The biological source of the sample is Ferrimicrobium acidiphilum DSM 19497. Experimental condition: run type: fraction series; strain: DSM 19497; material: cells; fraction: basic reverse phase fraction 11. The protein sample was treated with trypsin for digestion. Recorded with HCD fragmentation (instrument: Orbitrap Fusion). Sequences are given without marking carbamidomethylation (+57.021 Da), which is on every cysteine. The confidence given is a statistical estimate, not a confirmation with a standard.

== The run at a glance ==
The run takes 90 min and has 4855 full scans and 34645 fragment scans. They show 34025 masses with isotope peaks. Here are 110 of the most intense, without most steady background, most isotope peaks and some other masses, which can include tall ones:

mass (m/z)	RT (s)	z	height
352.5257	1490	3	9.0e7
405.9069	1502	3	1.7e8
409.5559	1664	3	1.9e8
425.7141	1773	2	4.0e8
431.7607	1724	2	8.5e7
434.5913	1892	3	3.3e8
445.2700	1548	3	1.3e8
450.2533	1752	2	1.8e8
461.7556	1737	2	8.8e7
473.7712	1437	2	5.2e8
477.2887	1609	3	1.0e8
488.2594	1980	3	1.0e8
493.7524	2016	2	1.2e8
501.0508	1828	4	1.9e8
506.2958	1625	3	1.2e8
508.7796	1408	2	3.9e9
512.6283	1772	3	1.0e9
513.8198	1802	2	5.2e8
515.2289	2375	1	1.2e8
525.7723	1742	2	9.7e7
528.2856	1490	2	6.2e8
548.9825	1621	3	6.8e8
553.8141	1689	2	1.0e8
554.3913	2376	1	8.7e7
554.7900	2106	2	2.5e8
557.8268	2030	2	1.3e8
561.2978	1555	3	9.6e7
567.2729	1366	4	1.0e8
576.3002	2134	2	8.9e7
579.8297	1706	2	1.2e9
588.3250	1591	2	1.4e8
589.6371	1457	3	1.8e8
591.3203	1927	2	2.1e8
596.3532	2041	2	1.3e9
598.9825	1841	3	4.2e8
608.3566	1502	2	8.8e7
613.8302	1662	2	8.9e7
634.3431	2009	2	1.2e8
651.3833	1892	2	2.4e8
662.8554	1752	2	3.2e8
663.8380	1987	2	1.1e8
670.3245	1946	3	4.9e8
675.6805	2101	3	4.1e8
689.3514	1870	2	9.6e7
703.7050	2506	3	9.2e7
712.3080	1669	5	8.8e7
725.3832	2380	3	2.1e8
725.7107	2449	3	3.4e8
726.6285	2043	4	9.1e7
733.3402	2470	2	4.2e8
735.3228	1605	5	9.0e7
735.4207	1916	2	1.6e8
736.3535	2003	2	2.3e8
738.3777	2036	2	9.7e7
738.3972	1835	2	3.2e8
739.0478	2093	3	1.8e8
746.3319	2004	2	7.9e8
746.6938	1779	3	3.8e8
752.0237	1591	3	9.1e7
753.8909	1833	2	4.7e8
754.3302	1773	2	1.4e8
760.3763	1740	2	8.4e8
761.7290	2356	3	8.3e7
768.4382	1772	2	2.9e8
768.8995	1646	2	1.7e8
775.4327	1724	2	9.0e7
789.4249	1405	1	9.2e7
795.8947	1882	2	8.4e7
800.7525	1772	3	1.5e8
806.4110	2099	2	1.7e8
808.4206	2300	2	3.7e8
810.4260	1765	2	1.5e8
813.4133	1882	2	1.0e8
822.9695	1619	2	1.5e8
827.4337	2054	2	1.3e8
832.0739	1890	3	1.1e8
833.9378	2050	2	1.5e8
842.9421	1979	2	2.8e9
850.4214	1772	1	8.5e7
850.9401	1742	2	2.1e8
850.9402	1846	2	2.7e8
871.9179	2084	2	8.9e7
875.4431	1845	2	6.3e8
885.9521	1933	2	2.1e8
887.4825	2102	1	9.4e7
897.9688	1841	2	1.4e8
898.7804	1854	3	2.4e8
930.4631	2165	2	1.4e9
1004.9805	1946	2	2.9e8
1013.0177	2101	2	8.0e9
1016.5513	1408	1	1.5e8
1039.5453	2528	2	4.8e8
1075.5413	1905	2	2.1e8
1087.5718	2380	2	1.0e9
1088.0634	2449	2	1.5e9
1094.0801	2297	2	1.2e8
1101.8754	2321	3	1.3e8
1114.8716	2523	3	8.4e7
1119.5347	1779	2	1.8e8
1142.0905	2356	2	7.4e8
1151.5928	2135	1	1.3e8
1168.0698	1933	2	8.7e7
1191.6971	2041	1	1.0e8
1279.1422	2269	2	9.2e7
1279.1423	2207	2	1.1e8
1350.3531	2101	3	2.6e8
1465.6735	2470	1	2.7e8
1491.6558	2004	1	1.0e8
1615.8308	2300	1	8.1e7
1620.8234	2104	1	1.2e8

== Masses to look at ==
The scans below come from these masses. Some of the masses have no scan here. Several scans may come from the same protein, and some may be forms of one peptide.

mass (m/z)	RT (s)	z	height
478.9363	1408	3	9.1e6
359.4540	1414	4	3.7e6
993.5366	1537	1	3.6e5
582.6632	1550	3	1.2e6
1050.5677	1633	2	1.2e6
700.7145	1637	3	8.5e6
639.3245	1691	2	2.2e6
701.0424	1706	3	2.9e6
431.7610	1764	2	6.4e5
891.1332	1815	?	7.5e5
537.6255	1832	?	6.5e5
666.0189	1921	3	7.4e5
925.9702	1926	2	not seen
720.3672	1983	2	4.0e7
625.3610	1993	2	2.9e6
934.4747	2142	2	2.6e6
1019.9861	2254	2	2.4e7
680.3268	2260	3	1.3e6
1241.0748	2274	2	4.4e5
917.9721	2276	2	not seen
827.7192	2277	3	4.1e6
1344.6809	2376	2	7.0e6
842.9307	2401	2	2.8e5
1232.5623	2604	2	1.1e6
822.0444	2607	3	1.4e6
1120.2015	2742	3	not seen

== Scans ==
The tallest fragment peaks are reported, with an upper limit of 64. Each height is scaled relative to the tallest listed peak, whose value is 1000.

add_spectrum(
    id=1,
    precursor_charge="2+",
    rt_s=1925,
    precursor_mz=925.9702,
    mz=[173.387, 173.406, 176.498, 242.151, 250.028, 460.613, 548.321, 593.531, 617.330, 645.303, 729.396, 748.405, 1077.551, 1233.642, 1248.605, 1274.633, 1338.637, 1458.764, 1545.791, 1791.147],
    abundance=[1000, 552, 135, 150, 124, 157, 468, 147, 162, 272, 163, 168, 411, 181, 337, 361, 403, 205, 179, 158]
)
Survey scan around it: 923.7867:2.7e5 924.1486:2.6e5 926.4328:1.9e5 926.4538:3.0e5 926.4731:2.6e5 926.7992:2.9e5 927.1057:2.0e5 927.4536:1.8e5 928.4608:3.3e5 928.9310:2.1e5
Interpretation: LQSAINM[+15.9949]SELAEPYIR
Certainty: probable, 90%
Not ruled out: n/a
Annotation: {"242.151": "b2", "548.321": "y4", "748.405": "y6", "1077.551": "y9", "1338.637": "y11", "1458.764": "y13-64", "1545.791": "y14-64"}

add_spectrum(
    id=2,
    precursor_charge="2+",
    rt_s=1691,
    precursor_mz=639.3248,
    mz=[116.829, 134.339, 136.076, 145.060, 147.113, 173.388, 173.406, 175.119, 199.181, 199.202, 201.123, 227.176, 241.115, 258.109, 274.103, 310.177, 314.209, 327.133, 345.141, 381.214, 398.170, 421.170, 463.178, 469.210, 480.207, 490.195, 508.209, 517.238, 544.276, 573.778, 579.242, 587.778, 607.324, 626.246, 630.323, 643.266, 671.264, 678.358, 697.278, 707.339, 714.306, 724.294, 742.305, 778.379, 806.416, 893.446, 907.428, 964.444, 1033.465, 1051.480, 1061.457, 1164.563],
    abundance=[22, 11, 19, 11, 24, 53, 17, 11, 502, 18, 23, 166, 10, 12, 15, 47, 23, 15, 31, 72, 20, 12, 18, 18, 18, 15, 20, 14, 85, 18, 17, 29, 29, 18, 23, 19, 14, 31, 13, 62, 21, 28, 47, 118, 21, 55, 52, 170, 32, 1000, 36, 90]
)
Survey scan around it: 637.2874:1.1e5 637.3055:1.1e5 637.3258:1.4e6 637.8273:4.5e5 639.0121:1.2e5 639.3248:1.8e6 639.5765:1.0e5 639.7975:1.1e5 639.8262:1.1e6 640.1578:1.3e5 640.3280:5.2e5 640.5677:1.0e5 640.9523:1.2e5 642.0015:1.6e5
Interpretation: LLSGEAYYAYK
Certainty: secure, 99%
Not ruled out: n/a
Annotation: {"136.076": "Y immonium", "145.060": "internal-SG", "147.113": "y1", "199.181": "a2", "201.123": "internal-LS", "227.176": "b2", "258.109": "internal-GEA", "274.103": "internal-SGE", "310.177": "y2", "314.209": "b3", "327.133": "internal-YY", "345.141": "internal-SGEA", "381.214": "y3", "398.170": "internal-AYY", "421.170": "internal-GEAY", "469.210": "internal-AYYA", "517.238": "y9-18^2", "544.276": "y4", "573.778": "y10-18^2", "630.323": "precursor-18^2", "707.339": "y5", "778.379": "y6", "907.428": "y7", "964.444": "y8", "1033.465": "y9-18", "1051.480": "y9", "1164.563": "y10"}

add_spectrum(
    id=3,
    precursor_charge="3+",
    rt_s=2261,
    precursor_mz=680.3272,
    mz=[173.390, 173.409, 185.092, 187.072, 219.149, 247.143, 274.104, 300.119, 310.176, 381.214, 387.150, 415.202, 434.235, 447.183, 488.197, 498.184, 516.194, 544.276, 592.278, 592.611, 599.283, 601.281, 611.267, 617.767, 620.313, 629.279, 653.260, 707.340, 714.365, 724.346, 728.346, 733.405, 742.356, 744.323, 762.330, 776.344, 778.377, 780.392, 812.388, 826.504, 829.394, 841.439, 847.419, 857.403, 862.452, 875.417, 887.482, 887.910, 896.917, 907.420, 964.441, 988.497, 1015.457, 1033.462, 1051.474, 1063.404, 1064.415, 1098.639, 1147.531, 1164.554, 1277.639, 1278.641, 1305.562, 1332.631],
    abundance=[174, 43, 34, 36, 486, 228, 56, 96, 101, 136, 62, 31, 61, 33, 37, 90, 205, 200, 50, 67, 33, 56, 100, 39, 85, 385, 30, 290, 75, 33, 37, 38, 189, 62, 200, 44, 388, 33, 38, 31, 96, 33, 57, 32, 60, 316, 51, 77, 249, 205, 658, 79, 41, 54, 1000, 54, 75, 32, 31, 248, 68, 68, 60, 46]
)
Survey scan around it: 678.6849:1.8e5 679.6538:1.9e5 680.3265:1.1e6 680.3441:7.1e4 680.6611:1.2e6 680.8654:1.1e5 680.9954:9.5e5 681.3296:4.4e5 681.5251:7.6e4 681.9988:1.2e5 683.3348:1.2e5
Relative to scan 2, the neutral mass is about 761.32 Da heavier. The peaks in common include that scan's y3, y4, y5, y6, y7, y8, y9 and y10. Moved by the same mass: that scan's b2 to 988.497 (b9 here).
Interpretation: VFPSDSELLSGEAYYAYK
Certainty: secure, 99%
Not ruled out: n/a
Annotation: {"185.092": "internal-PS", "187.072": "internal-GE", "219.149": "a2", "247.143": "b2", "274.104": "internal-SGE", "300.119": "internal-PSD", "310.176": "y2", "381.214": "y3", "387.150": "internal-PSDS", "516.194": "internal-PSDSE", "544.276": "y4", "629.279": "internal-PSDSEL", "707.340": "y5", "744.323": "b7-18", "762.330": "b7", "778.377": "y6", "847.419": "a8", "857.403": "b8-18", "875.417": "b8", "887.910": "y16-18^2", "896.917": "y16^2", "907.420": "y7", "964.441": "y8", "988.497": "b9", "1033.462": "y9-18", "1051.474": "y9", "1147.531": "y10-17", "1164.554": "y10", "1277.639": "y11", "1278.641": "y11 13C", "1332.631": "b13"}

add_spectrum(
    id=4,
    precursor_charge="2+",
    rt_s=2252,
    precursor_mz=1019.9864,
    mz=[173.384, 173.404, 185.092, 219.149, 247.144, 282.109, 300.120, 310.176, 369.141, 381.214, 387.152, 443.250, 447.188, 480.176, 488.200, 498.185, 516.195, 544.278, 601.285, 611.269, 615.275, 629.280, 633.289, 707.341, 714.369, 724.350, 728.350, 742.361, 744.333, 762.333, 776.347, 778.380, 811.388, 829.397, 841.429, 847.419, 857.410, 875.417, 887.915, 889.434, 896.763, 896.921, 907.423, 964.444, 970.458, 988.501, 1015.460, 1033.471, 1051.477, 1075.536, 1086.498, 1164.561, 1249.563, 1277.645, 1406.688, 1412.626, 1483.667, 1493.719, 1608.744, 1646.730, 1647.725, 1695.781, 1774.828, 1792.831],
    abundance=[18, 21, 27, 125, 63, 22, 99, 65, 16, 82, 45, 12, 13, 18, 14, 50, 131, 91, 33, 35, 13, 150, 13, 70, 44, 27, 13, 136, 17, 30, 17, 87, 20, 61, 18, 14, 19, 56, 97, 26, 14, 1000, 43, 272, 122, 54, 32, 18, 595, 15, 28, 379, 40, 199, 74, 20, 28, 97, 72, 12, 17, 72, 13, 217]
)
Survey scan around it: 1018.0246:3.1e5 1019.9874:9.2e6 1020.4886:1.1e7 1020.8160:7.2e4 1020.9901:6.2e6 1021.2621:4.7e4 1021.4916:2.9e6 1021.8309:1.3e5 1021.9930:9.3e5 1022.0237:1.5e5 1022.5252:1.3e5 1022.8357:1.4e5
Same neutral mass as scan 3, in a different charge state and at about the same time. Recurring here: scan 3's y5, y6, y7, y8, y9, y10, y11 and y16^2.
Interpretation: VFPSDSELLSGEAYYAYK
Certainty: secure, 99%
Not ruled out: n/a
Annotation: {"185.092": "internal-PS", "219.149": "a2", "247.144": "b2", "282.109": "internal-PSD-18", "300.120": "internal-PSD", "310.176": "y2", "381.214": "y3", "387.152": "internal-PSDS", "443.250": "internal-SELL", "447.188": "internal-FPSD", "516.195": "internal-PSDSE", "544.278": "y4", "615.275": "b6-18", "629.280": "internal-PSDSEL", "633.289": "b6", "707.341": "y5", "762.333": "b7", "778.380": "y6", "847.419": "a8", "857.410": "b8-18", "875.417": "b8", "887.915": "y16-18^2", "896.921": "y16^2", "907.423": "y7", "964.444": "y8", "970.458": "y17^2", "988.501": "b9", "1033.471": "y9-18", "1051.477": "y9", "1075.536": "b10", "1164.561": "y10", "1277.645": "y11", "1406.688": "y12", "1493.719": "y13", "1608.744": "y14", "1695.781": "y15", "1774.828": "y16-18", "1792.831": "y16"}

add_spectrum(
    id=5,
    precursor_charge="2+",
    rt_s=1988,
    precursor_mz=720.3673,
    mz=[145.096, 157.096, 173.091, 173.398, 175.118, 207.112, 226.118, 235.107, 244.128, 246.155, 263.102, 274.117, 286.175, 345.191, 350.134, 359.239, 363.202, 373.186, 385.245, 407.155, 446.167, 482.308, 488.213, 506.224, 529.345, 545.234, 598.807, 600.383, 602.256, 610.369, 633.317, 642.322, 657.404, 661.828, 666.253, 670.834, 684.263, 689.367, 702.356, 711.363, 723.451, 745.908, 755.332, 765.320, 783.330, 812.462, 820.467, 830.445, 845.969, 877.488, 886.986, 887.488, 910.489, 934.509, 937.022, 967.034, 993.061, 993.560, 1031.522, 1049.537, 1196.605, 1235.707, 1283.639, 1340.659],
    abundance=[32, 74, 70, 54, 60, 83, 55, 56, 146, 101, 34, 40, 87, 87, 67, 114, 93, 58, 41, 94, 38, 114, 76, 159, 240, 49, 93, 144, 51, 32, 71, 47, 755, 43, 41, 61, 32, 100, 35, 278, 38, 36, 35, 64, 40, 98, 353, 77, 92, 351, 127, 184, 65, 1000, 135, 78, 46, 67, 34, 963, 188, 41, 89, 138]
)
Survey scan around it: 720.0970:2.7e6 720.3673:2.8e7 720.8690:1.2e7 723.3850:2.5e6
Interpretation: VGSFDGGYGAGLLAR
Certainty: secure, 99%
Not ruled out: n/a
Annotation: {"157.096": "b2", "175.118": "y1", "207.112": "internal-SF-28", "226.118": "b3-18", "235.107": "internal-SF", "244.128": "b3", "246.155": "y2", "263.102": "internal-FD", "350.134": "internal-SFD", "359.239": "y3", "373.186": "b4-18", "407.155": "internal-GSFD", "488.213": "b5-18", "506.224": "b5", "529.345": "y5", "545.234": "b6-18", "598.807": "y12^2", "600.383": "y6", "602.256": "b7-18", "633.317": "y13-18^2", "642.322": "y13^2", "657.404": "y7", "661.828": "y14-18^2", "670.834": "y14^2", "711.363": "precursor-18^2", "755.332": "a8", "765.320": "b8-18", "783.330": "b8", "820.467": "y8", "877.488": "y9", "934.509": "y10", "1031.522": "y11-18", "1049.537": "y11", "1196.605": "y12", "1283.639": "y13", "1340.659": "y14"}

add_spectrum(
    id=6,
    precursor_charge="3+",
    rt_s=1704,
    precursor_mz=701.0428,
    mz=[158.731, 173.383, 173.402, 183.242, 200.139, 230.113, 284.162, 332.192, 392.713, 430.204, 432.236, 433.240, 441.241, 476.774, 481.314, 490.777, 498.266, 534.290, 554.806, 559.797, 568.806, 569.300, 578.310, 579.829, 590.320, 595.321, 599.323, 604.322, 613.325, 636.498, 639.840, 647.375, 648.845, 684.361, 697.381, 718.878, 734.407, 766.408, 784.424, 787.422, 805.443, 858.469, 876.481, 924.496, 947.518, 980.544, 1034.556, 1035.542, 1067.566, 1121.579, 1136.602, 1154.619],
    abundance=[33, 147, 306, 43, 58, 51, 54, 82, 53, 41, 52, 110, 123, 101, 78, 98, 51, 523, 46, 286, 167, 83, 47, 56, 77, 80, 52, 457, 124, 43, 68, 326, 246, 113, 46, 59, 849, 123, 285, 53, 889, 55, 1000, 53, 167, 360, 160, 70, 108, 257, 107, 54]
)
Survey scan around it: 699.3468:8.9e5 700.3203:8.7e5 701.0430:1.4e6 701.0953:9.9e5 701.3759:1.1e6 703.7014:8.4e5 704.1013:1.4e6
Interpretation: KAPALTN[+0.9840]SPVSSAAASITTGGAK
Certainty: probable, 95%
Not ruled out: n/a
Annotation: {"200.139": "b2", "230.113": "internal-SAA", "284.162": "internal-SPV", "332.192": "y4", "392.713": "b8^2", "432.236": "b9-18^2", "433.240": "y5", "441.241": "b9^2", "481.314": "b5", "490.777": "b10^2", "534.290": "y6", "568.806": "b12-18^2", "569.300": "b12-17^2", "604.322": "b13-18^2", "613.325": "b13^2", "639.840": "b14-18^2", "647.375": "y7", "648.845": "b14^2", "684.361": "b15^2", "697.381": "b7", "718.878": "b16-18^2", "734.407": "y8", "766.408": "b8-18", "784.424": "b8", "787.422": "y9-18", "805.443": "y9", "858.469": "y10-18", "876.481": "y10", "947.518": "y11", "980.544": "b10", "1034.556": "y12", "1067.566": "b11", "1121.579": "y13", "1136.602": "b12-18", "1154.619": "b12"}

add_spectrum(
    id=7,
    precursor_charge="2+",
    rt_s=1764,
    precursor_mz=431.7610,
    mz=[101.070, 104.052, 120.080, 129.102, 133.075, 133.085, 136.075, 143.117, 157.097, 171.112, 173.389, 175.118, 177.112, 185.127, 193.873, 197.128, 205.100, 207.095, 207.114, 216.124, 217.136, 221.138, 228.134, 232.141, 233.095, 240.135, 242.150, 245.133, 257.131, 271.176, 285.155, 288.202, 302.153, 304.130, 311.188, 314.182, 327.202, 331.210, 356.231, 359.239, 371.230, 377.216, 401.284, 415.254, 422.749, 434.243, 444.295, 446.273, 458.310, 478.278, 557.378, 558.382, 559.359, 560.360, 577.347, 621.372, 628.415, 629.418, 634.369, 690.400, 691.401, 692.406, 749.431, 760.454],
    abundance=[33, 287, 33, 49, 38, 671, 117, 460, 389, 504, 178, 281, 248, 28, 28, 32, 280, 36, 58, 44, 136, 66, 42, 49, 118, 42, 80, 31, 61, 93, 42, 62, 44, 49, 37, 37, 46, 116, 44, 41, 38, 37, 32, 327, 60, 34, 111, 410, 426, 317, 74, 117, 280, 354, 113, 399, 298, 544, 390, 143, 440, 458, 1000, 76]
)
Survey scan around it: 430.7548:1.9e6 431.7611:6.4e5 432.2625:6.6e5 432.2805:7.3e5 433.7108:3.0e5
Interpretation: LGAYGLIR
Certainty: secure, 99%
Not ruled out: n/a
Annotation: {"136.075": "Y immonium", "143.117": "a2", "171.112": "b2", "175.118": "y1", "242.150": "b3", "271.176": "y2-17", "288.202": "y2", "311.188": "y5^2", "401.284": "y3", "422.749": "precursor-18^2", "458.310": "y4", "621.372": "y5", "692.406": "y6", "749.431": "y7"}
Probably mixed in: GGLGVFVGR (2+, m/z 431.25): b3 228.134, y2 232.141, b4 285.155, y3 331.210, y4 478.278, y5 577.347, y6 634.369

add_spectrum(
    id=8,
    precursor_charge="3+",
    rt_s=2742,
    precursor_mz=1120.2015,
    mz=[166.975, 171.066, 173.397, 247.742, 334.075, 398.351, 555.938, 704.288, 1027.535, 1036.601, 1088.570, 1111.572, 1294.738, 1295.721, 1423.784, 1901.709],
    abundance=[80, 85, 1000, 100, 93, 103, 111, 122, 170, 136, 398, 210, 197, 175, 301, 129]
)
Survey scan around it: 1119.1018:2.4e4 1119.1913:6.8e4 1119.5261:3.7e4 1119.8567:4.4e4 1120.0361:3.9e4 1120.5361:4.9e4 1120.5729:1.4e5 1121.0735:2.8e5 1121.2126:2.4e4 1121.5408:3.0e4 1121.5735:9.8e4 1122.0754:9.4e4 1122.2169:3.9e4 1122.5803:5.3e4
Interpretation: not identified

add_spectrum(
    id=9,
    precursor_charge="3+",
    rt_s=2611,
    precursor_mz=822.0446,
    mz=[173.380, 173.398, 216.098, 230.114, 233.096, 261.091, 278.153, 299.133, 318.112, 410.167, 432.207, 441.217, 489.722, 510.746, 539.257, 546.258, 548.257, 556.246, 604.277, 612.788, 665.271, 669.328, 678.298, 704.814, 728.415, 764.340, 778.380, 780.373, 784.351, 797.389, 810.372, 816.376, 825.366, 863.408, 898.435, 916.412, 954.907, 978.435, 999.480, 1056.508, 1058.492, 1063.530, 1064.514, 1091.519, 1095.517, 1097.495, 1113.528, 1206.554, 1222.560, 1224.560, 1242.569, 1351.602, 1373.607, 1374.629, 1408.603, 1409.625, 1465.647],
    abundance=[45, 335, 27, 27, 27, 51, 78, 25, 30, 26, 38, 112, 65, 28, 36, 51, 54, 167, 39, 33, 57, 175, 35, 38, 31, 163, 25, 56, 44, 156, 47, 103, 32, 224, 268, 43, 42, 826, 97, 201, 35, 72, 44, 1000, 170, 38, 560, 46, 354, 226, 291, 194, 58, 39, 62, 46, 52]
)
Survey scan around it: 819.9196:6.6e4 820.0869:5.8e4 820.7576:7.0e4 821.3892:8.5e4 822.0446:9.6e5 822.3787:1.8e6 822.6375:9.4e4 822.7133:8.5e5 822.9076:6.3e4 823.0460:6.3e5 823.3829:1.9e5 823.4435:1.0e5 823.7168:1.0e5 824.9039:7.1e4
Interpretation: [-17.0265]-QFGPDHVVDLMEGGTTQLDYMK
Certainty: secure, 99%
Not ruled out: n/a
Annotation: {"216.098": "internal-GGT", "230.114": "internal-TQ", "233.096": "internal-ME-28", "261.091": "internal-ME", "278.153": "y2", "318.112": "internal-MEG", "432.207": "b8^2", "441.217": "y3", "489.722": "b9^2", "546.258": "b10^2", "548.257": "y10-18^2", "556.246": "y4", "612.788": "y11-18^2", "665.271": "b6", "669.328": "y5", "678.298": "y12-18^2", "704.814": "b13^2", "764.340": "b7", "797.389": "y6", "816.376": "precursor-17^3", "825.366": "b16-18^2", "863.408": "b8", "898.435": "y7", "978.435": "b9", "999.480": "y8", "1056.508": "y9", "1063.530": "a10", "1091.519": "b10", "1095.517": "y10-18", "1113.528": "y10", "1222.560": "b11", "1224.560": "y11-18", "1242.569": "y11", "1351.602": "b12", "1373.607": "y12", "1465.647": "b14"}

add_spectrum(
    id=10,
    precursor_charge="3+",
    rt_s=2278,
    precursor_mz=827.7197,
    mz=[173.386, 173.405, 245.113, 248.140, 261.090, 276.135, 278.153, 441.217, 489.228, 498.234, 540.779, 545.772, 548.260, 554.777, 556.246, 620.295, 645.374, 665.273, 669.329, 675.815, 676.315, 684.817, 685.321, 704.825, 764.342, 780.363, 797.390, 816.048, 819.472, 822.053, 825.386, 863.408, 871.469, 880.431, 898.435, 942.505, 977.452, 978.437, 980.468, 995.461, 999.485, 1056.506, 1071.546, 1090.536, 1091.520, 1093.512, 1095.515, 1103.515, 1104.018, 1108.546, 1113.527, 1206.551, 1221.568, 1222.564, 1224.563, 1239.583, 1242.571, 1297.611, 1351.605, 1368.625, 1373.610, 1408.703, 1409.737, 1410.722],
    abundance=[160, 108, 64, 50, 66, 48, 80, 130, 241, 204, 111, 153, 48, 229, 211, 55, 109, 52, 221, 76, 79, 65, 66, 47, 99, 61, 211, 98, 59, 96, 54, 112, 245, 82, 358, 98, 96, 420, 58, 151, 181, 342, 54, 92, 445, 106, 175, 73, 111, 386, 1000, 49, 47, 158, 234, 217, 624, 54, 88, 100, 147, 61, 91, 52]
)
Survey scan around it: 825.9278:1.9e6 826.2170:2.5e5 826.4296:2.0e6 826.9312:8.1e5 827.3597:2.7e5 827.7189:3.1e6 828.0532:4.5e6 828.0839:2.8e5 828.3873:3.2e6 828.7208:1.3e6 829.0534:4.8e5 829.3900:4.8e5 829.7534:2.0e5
Compared with scan 9, the neutral mass is about 17.03 Da heavier. Recurring here: that scan's y5, y6, y7, y8, y9, y10, y11 and y12. Moved by the same mass, divided by the ion's charge: scan 9's b8 to 880.431, b9 to 995.461, b9^2 to 498.234, b10 to 1108.546, b10^2 to 554.777.
Interpretation: QFGPDHVVDLMEGGTTQLDYMK
Certainty: secure, 99%
Not ruled out: n/a
Annotation: {"248.140": "a2", "261.090": "internal-ME", "276.135": "b2", "278.153": "y2", "441.217": "y3", "489.228": "b9-18^2", "498.234": "b9^2", "545.772": "b10-18^2", "548.260": "y10-18^2", "554.777": "b10^2", "556.246": "y4", "620.295": "b11^2", "665.273": "b6-17", "669.329": "y5", "675.815": "b12-18^2", "676.315": "b12-18^2 13C", "684.817": "b12^2", "685.321": "b12^2 13C", "764.342": "b7-17", "780.363": "y6-17", "797.390": "y6", "822.053": "precursor-17^3", "863.408": "b8-17", "880.431": "b8", "898.435": "y7", "977.452": "b9-18", "978.437": "b9-17", "995.461": "b9", "999.485": "y8", "1056.506": "y9", "1090.536": "b10-18", "1091.520": "b10-17", "1095.515": "y10-18", "1103.515": "y20^2", "1104.018": "y20^2 13C", "1108.546": "b10", "1113.527": "y10", "1221.568": "b11-18", "1222.564": "b11-17", "1224.563": "y11-18", "1239.583": "b11", "1242.571": "y11", "1351.605": "b12-17", "1368.625": "b12", "1373.610": "y12"}

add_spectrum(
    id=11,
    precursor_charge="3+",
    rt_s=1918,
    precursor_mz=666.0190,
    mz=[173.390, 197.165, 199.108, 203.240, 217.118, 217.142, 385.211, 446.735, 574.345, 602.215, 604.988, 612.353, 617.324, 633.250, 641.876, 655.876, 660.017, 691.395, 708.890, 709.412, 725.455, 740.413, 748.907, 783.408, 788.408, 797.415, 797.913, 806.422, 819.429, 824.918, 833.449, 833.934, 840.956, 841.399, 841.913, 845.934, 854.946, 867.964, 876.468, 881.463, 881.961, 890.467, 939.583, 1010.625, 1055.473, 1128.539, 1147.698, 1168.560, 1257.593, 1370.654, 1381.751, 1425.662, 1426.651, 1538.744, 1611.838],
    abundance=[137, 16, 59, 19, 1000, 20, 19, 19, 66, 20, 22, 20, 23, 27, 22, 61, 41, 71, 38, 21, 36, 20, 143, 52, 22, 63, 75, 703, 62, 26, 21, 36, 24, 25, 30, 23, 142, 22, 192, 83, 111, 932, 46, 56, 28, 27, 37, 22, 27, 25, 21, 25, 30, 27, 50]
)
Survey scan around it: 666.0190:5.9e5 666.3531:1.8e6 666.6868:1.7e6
Interpretation: KLLEQLTIAHYAN[+0.9840]DPAPT
Certainty: secure, 99%
Not ruled out: n/a
Annotation: {"199.108": "y2-18", "217.118": "y2", "385.211": "y4", "574.345": "b10^2", "655.876": "b11^2", "660.017": "precursor-18^3", "691.395": "b12^2", "725.455": "b6", "748.907": "b13^2", "797.415": "b14-18^2", "797.913": "b14-17^2", "806.422": "b14^2", "854.946": "b15^2", "881.463": "b16-18^2", "881.961": "b16-17^2", "890.467": "b16^2", "939.583": "b8", "1010.625": "b9", "1611.838": "b14"}

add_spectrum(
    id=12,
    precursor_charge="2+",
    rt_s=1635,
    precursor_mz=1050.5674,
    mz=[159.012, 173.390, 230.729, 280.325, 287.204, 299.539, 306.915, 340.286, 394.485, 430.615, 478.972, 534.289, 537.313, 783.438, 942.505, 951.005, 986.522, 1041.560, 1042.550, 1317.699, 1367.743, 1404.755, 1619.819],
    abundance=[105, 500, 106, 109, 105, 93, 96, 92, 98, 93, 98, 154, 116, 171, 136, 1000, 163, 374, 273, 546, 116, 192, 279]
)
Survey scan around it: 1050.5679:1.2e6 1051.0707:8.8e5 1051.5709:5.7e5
Interpretation: KAPALTNSPVSSAAASITTGGAK
Certainty: probable, 90%
Not ruled out: n/a
Annotation: {"534.289": "y6", "783.438": "b8", "951.005": "y21^2", "986.522": "y22^2", "1041.560": "precursor-18^2", "1317.699": "y15", "1619.819": "y18"}

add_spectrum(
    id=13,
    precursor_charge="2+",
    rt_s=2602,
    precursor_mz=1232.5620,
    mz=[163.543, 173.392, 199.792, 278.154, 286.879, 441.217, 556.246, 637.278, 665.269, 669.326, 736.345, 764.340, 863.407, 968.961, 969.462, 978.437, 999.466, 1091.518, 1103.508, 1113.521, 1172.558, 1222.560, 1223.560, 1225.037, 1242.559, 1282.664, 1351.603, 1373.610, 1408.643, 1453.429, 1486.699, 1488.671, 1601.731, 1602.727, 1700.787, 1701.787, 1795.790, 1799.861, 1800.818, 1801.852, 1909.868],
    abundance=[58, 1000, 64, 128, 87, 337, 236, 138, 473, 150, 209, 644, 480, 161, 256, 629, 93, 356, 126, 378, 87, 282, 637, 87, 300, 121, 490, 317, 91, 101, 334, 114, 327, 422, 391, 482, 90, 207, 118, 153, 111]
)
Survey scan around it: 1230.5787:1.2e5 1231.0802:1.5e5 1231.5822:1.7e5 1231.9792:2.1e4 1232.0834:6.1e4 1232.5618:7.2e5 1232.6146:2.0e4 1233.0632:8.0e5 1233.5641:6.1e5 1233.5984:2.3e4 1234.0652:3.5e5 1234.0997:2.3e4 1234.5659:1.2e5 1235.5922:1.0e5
Same neutral mass as scan 9, at another charge and at about the same time. The peaks in common include scan 9's b12, y2, y3, y4, y5, y10, y11 and y12.
Interpretation: [-17.0265]-QFGPDHVVDLMEGGTTQLDYMK
Certainty: secure, 99%
Not ruled out: n/a
Annotation: {"278.154": "y2", "441.217": "y3", "556.246": "y4", "637.278": "a6", "665.269": "b6", "669.326": "y5", "736.345": "a7", "764.340": "b7", "863.407": "b8", "968.961": "y17^2", "969.462": "y17^2 13C", "978.437": "b9", "1091.518": "b10", "1103.508": "y20^2", "1113.521": "y10", "1222.560": "b11", "1223.560": "precursor-18^2", "1242.559": "y11", "1351.603": "b12", "1373.610": "y12", "1408.643": "b13", "1486.699": "y13", "1601.731": "y14", "1602.727": "y14 13C", "1700.787": "y15", "1701.787": "y15 13C", "1795.790": "b17", "1799.861": "y16"}

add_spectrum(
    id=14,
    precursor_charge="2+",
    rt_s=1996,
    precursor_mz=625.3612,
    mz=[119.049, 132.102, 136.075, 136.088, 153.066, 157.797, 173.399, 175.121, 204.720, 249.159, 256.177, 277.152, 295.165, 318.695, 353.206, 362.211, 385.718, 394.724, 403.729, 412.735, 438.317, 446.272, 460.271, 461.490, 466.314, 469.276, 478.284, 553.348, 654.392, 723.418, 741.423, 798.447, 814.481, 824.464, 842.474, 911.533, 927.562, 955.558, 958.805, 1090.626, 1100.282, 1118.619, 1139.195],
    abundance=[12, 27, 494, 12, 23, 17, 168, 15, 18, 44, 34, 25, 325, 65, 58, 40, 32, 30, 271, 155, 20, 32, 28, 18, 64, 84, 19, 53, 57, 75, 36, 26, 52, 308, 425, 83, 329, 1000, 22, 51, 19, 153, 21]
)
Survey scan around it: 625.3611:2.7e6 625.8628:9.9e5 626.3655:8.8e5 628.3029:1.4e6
Interpretation: RVPISTSTLYL
Certainty: secure, 99%
Not ruled out: n/a
Annotation: {"132.102": "y1", "136.075": "Y immonium", "256.177": "b2", "277.152": "y2-18", "295.165": "y2", "318.695": "b6-18^2", "362.211": "b7-18^2", "412.735": "b8-18^2", "438.317": "a4", "466.314": "b4", "469.276": "b9-18^2", "478.284": "b9^2", "553.348": "b5", "654.392": "b6", "723.418": "b7-18", "741.423": "b7", "814.481": "a8", "824.464": "b8-18", "842.474": "b8", "927.562": "a9", "955.558": "b9", "1090.626": "a10", "1118.619": "b10"}

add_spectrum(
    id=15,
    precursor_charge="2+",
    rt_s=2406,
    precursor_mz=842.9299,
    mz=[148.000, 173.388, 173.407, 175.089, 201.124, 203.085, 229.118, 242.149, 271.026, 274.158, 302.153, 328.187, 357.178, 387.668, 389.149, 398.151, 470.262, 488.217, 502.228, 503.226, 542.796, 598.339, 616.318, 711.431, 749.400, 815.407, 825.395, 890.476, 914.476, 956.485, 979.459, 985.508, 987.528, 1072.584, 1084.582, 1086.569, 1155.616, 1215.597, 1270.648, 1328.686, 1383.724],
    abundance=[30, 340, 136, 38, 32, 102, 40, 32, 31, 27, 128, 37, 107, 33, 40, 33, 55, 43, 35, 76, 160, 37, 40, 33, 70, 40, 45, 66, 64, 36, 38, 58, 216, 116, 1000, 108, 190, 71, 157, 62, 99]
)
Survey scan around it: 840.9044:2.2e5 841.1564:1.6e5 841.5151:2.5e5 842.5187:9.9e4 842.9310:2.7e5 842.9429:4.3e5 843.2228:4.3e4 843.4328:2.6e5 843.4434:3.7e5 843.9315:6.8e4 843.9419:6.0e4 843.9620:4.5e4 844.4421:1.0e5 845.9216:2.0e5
Interpretation: VEQLETAVQALHEAF
Certainty: secure, 99%
Not ruled out: n/a
Annotation: {"201.124": "a2", "229.118": "b2", "357.178": "b3", "470.262": "b4", "503.226": "y4", "815.407": "y7", "914.476": "y8", "985.508": "y9", "1086.569": "y10", "1215.597": "y11", "1328.686": "y12"}

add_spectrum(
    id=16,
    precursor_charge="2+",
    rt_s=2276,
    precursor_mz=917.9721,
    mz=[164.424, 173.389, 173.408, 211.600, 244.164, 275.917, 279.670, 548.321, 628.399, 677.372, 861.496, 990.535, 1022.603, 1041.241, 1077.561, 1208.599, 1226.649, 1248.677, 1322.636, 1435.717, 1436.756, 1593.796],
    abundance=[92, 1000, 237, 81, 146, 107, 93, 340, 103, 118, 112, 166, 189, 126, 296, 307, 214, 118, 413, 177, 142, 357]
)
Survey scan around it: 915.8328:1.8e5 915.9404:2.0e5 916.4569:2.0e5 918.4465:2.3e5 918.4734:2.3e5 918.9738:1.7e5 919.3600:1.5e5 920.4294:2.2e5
Relative to scan 1, this peptide measures about 16.00 Da lighter. Shared peaks include scan 1's y4 and y9. Moved by the same mass: that scan's y11 to 1322.636.
Interpretation: LQSAINMSELAEPYIR
Certainty: secure, 99%
Not ruled out: n/a
Annotation: {"548.321": "y4", "677.372": "y5", "861.496": "y7", "990.535": "y8", "1077.561": "y9", "1208.599": "y10", "1322.636": "y11", "1435.717": "y12", "1593.796": "y14"}

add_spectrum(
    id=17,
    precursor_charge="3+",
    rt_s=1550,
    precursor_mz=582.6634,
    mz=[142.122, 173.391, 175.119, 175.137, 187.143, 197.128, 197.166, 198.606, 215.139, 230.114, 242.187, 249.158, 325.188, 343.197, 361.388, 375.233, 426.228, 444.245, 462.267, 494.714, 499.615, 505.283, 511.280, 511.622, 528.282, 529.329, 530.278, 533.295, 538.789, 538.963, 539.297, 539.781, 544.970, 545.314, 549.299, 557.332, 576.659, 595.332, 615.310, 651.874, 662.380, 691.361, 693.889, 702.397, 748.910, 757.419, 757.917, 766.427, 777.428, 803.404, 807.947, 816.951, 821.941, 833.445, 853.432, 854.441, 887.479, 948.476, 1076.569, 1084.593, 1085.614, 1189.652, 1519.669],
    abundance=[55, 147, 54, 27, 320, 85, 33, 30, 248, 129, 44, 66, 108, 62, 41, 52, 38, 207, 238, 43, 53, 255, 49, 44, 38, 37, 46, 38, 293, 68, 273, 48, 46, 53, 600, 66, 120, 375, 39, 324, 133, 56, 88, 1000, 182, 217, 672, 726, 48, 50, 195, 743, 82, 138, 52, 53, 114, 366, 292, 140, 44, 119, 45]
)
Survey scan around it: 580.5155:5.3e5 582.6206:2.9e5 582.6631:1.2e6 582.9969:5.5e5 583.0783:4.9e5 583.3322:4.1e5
Interpretation: ITQTLIKDGNLSSTVR
Certainty: secure, 99%
Not ruled out: n/a
Annotation: {"175.119": "y1", "187.143": "a2", "197.128": "b2-18", "215.139": "b2", "230.114": "internal-TQ", "242.187": "internal-IK", "325.188": "b3-18", "343.197": "b3", "375.233": "y3", "444.245": "b4", "462.267": "y4", "530.278": "y10-17^2", "538.789": "y10^2", "544.970": "y15^3", "549.299": "y5", "557.332": "b5", "576.659": "precursor-18^3", "595.332": "y11^2", "651.874": "y12^2", "662.380": "y6", "693.889": "y13-17^2", "702.397": "y13^2", "757.419": "y14-18^2", "757.917": "y14-17^2", "766.427": "y14^2", "777.428": "b15-18^2", "807.947": "y15-18^2", "816.951": "y15^2", "833.445": "y8", "948.476": "y9", "1076.569": "y10", "1084.593": "b10", "1189.652": "y11"}

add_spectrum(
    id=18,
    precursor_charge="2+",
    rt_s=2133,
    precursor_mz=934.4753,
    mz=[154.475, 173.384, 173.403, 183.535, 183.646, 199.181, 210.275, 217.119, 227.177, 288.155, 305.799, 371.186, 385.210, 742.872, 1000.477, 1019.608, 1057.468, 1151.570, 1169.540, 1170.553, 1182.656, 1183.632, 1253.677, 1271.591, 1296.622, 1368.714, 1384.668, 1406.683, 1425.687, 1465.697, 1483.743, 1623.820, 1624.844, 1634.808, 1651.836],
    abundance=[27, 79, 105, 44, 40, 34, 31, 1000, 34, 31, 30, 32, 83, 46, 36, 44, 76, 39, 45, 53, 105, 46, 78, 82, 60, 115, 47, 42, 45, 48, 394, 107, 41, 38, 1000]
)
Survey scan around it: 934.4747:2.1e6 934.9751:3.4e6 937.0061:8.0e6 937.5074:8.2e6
Relative to scan 11, the neutral mass is about 128.10 Da lighter. The peaks in common include that scan's y2 and y4. Shifted by that mass: that scan's b14 to 1483.743 (b13 here).
Interpretation: LLEQLTIAHYAN[+0.9840]DPAPT
Certainty: secure, 98%
Not ruled out: n/a
Annotation: {"199.181": "a2", "217.119": "y2", "227.177": "b2", "288.155": "y3", "385.210": "y4", "1019.608": "b9", "1057.468": "y10", "1170.553": "y11", "1182.656": "b10", "1253.677": "b11", "1271.591": "y12", "1368.714": "b12", "1384.668": "y13", "1483.743": "b13", "1634.808": "b15-17", "1651.836": "b15"}

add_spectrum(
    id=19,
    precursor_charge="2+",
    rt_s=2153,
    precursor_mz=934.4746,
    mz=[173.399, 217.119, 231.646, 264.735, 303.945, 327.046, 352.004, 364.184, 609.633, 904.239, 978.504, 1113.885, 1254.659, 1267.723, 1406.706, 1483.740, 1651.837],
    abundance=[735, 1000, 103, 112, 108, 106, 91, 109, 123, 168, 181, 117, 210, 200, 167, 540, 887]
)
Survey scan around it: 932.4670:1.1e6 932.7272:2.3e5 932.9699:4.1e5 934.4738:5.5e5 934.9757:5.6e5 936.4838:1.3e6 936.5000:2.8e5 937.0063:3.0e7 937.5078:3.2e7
Interpretation: LLEQ[+0.9840]LTIAHYANDPAPT
Certainty: uncertain, 40%
Not ruled out: LLEQLTIAHYAN[+0.9840]DPAPT, outside chance, 10%
The site of the modification is ambiguous.
Annotation (first sequence): {"217.119": "y2", "1254.659": "b11", "1483.740": "b13", "1651.837": "b15"}

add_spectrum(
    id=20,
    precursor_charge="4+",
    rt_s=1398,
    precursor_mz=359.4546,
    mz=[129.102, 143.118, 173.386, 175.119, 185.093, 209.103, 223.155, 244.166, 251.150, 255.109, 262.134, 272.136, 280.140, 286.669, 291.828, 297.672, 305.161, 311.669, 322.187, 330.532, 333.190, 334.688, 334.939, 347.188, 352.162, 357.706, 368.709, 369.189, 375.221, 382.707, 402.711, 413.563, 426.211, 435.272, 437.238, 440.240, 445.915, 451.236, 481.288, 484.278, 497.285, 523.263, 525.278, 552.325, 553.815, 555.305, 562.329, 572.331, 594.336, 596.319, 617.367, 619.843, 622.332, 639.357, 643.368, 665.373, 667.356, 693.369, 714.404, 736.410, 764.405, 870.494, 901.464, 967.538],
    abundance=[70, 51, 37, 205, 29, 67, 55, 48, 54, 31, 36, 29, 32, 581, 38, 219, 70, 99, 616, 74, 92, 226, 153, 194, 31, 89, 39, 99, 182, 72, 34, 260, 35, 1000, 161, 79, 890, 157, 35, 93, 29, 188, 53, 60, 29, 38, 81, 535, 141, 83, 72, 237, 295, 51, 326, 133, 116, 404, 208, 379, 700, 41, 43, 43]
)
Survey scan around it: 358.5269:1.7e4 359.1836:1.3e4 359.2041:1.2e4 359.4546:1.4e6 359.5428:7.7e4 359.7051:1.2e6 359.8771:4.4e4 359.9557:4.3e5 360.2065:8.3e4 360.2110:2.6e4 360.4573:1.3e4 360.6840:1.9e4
Interpretation: VPDRPGVAAHIFR
Certainty: secure, 99%
Not ruled out: n/a
Annotation: {"175.119": "y1", "209.103": "internal-AH", "223.155": "internal-HI-28", "251.150": "internal-HI", "272.136": "internal-DR", "280.140": "internal-AAH", "286.669": "y4^2", "305.161": "y2-17", "311.669": "b6^2", "322.187": "y2", "334.688": "y12^4", "334.939": "y12^4 13C", "357.706": "y6^2", "369.189": "internal-PDR", "375.221": "y10^3", "413.563": "y11^3", "426.211": "internal-DRPG", "435.272": "y3", "445.915": "y12^3", "484.278": "y9^2", "523.263": "internal-PDRPG", "553.815": "y10-17^2", "555.305": "y4-17", "562.329": "y10^2", "572.331": "y4", "594.336": "a6", "619.843": "y11^2", "622.332": "b6", "643.368": "y5", "714.404": "y6", "870.494": "y8"}

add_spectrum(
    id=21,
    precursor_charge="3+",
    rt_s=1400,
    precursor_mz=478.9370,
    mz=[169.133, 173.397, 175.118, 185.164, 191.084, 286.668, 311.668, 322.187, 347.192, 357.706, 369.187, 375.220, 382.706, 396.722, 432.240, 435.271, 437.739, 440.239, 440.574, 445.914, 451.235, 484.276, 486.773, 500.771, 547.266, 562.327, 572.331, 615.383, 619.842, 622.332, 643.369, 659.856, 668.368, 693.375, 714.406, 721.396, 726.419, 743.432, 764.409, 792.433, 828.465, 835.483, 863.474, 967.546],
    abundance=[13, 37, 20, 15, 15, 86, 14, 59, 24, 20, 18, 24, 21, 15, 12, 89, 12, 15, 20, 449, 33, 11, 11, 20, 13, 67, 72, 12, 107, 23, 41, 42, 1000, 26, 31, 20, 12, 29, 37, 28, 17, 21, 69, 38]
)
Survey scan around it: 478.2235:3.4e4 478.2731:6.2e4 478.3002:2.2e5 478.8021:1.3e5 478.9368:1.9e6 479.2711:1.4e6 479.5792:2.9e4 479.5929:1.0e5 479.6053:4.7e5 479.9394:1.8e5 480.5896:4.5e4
Same neutral mass as scan 20, in a different charge state and at about the same time. Shared peaks include that scan's y5, y6, y6^2, y9^2, y10^2, y10^3, y11^2 and y12^3.
Interpretation: VPDRPGVAAHIFR
Certainty: secure, 99%
Not ruled out: n/a
Annotation: {"169.133": "a2", "175.118": "y1", "286.668": "y4^2", "311.668": "b6^2", "322.187": "y2", "357.706": "y6^2", "369.187": "internal-PDR", "375.220": "y10^3", "396.722": "b8^2", "432.240": "b9^2", "435.271": "y3", "445.914": "y12^3", "451.235": "b4-17", "484.276": "y9^2", "500.771": "b10^2", "562.327": "y10^2", "572.331": "y4", "619.842": "y11^2", "622.332": "b6", "643.369": "y5", "659.856": "y12-17^2", "668.368": "y12^2", "714.406": "y6", "721.396": "b7", "792.433": "b8", "835.483": "a9", "863.474": "b9", "967.546": "y9"}

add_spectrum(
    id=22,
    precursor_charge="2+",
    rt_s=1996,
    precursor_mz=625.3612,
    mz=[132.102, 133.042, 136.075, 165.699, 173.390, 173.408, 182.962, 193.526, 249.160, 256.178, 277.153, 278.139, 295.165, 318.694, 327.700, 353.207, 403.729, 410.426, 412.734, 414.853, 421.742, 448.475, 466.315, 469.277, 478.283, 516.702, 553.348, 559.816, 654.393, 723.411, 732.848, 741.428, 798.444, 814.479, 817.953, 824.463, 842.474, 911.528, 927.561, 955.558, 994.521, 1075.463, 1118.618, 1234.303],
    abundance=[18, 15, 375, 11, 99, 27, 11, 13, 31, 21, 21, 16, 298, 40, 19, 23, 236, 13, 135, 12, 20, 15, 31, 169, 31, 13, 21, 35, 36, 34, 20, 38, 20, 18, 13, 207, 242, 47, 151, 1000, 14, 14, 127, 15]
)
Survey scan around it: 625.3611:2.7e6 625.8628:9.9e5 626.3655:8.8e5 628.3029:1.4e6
The same precursor as scan 14 and at about the same time. The peaks in common include scan 14's b6, b7, b8, b9, b9^2, b10, y1 and y2.
Interpretation: RVPISTSTLYL
Certainty: secure, 99%
Not ruled out: n/a
Annotation: {"132.102": "y1", "136.075": "Y immonium", "256.178": "b2", "277.153": "y2-18", "295.165": "y2", "318.694": "b6-18^2", "327.700": "b6^2", "412.734": "b8-18^2", "421.742": "b8^2", "466.315": "b4", "469.277": "b9-18^2", "478.283": "b9^2", "553.348": "b5", "559.816": "b10^2", "654.393": "b6", "723.411": "b7-18", "741.428": "b7", "814.479": "a8", "824.463": "b8-18", "842.474": "b8", "927.561": "a9", "955.558": "b9", "1118.618": "b10"}

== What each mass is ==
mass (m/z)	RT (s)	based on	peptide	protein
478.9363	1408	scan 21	VPDRPGVAAHIFR	ask
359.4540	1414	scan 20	VPDRPGVAAHIFR	ask
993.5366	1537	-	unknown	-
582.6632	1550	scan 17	ITQTLIKDGNLSSTVR	PBP domain-containing protein (A0A0D8FYS0)
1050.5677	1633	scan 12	KAPALTNSPVSSAAASITTGGAK	nuoM
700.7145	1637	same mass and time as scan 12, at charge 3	KAPALTNSPVSSAAASITTGGAK	nuoM
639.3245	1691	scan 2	LLSGEAYYAYK	Leucine-binding protein domain-containing protein (A0A0D8FSZ8)
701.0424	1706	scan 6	KAPALTN[+0.9840]SPVSSAAASITTGGAK	nuoM
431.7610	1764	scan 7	LGAYGLIR	nuoM
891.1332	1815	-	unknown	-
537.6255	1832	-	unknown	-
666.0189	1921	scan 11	KLLEQLTIAHYAN[+0.9840]DPAPT	PBP domain-containing protein (A0A0D8FYS0)
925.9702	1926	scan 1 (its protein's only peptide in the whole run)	LQSAINM[+15.9949]SELAEPYIR	pyrH (rests on one peptide)
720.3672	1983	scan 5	VGSFDGGYGAGLLAR	menB1
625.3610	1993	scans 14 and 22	RVPISTSTLYL	PBP domain-containing protein (A0A0D8FYS0)
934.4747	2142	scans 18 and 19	LLEQLTIAHYAN[+0.9840]DPAPT	PBP domain-containing protein (A0A0D8FYS0)
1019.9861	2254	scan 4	VFPSDSELLSGEAYYAYK	Leucine-binding protein domain-containing protein (A0A0D8FSZ8)
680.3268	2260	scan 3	VFPSDSELLSGEAYYAYK	Leucine-binding protein domain-containing protein (A0A0D8FSZ8)
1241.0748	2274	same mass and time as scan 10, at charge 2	QFGPDHVVDLMEGGTTQLDYMK	Leucine-binding protein domain-containing protein (A0A0D8FSZ8)
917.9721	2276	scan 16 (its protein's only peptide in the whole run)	LQSAINMSELAEPYIR	pyrH (rests on one peptide)
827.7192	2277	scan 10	QFGPDHVVDLMEGGTTQLDYMK	Leucine-binding protein domain-containing protein (A0A0D8FSZ8)
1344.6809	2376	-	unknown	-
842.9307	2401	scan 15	VEQLETAVQALHEAF	ask
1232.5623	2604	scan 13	[-17.0265]-QFGPDHVVDLMEGGTTQLDYMK	Leucine-binding protein domain-containing protein (A0A0D8FSZ8)
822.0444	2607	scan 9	[-17.0265]-QFGPDHVVDLMEGGTTQLDYMK	Leucine-binding protein domain-containing protein (A0A0D8FSZ8)
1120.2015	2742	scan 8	unknown	-

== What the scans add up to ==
- Scans 2, 3, 4, 9, 10 and 13: 3 peptides of Leucine-binding protein domain-containing protein (FEAC_21700, A0A0D8FSZ8). These scans cover residues 138-159 and 166-183 of its 434 residues.
- Scans 6, 7 and 12: 2 peptides of NADH-quinone oxidoreductase subunit M (nuoM, A0A0D8FWL1). These scans cover residues 256-263 and 489-511 of its 511 residues.
- Scans 11, 14, 17, 18 and 22: 4 peptides of PBP domain-containing protein (FEAC_05050, A0A0D8FYS0). These scans cover residues 122-132, 275-290 and 299-316 of its 316 residues. Scan 19 may belong here too.
- Scans 15, 20 and 21: 2 peptides of Aspartokinase (ask, A0A0D8FUD5). These scans cover residues 257-269 and 374-388 of its 390 residues.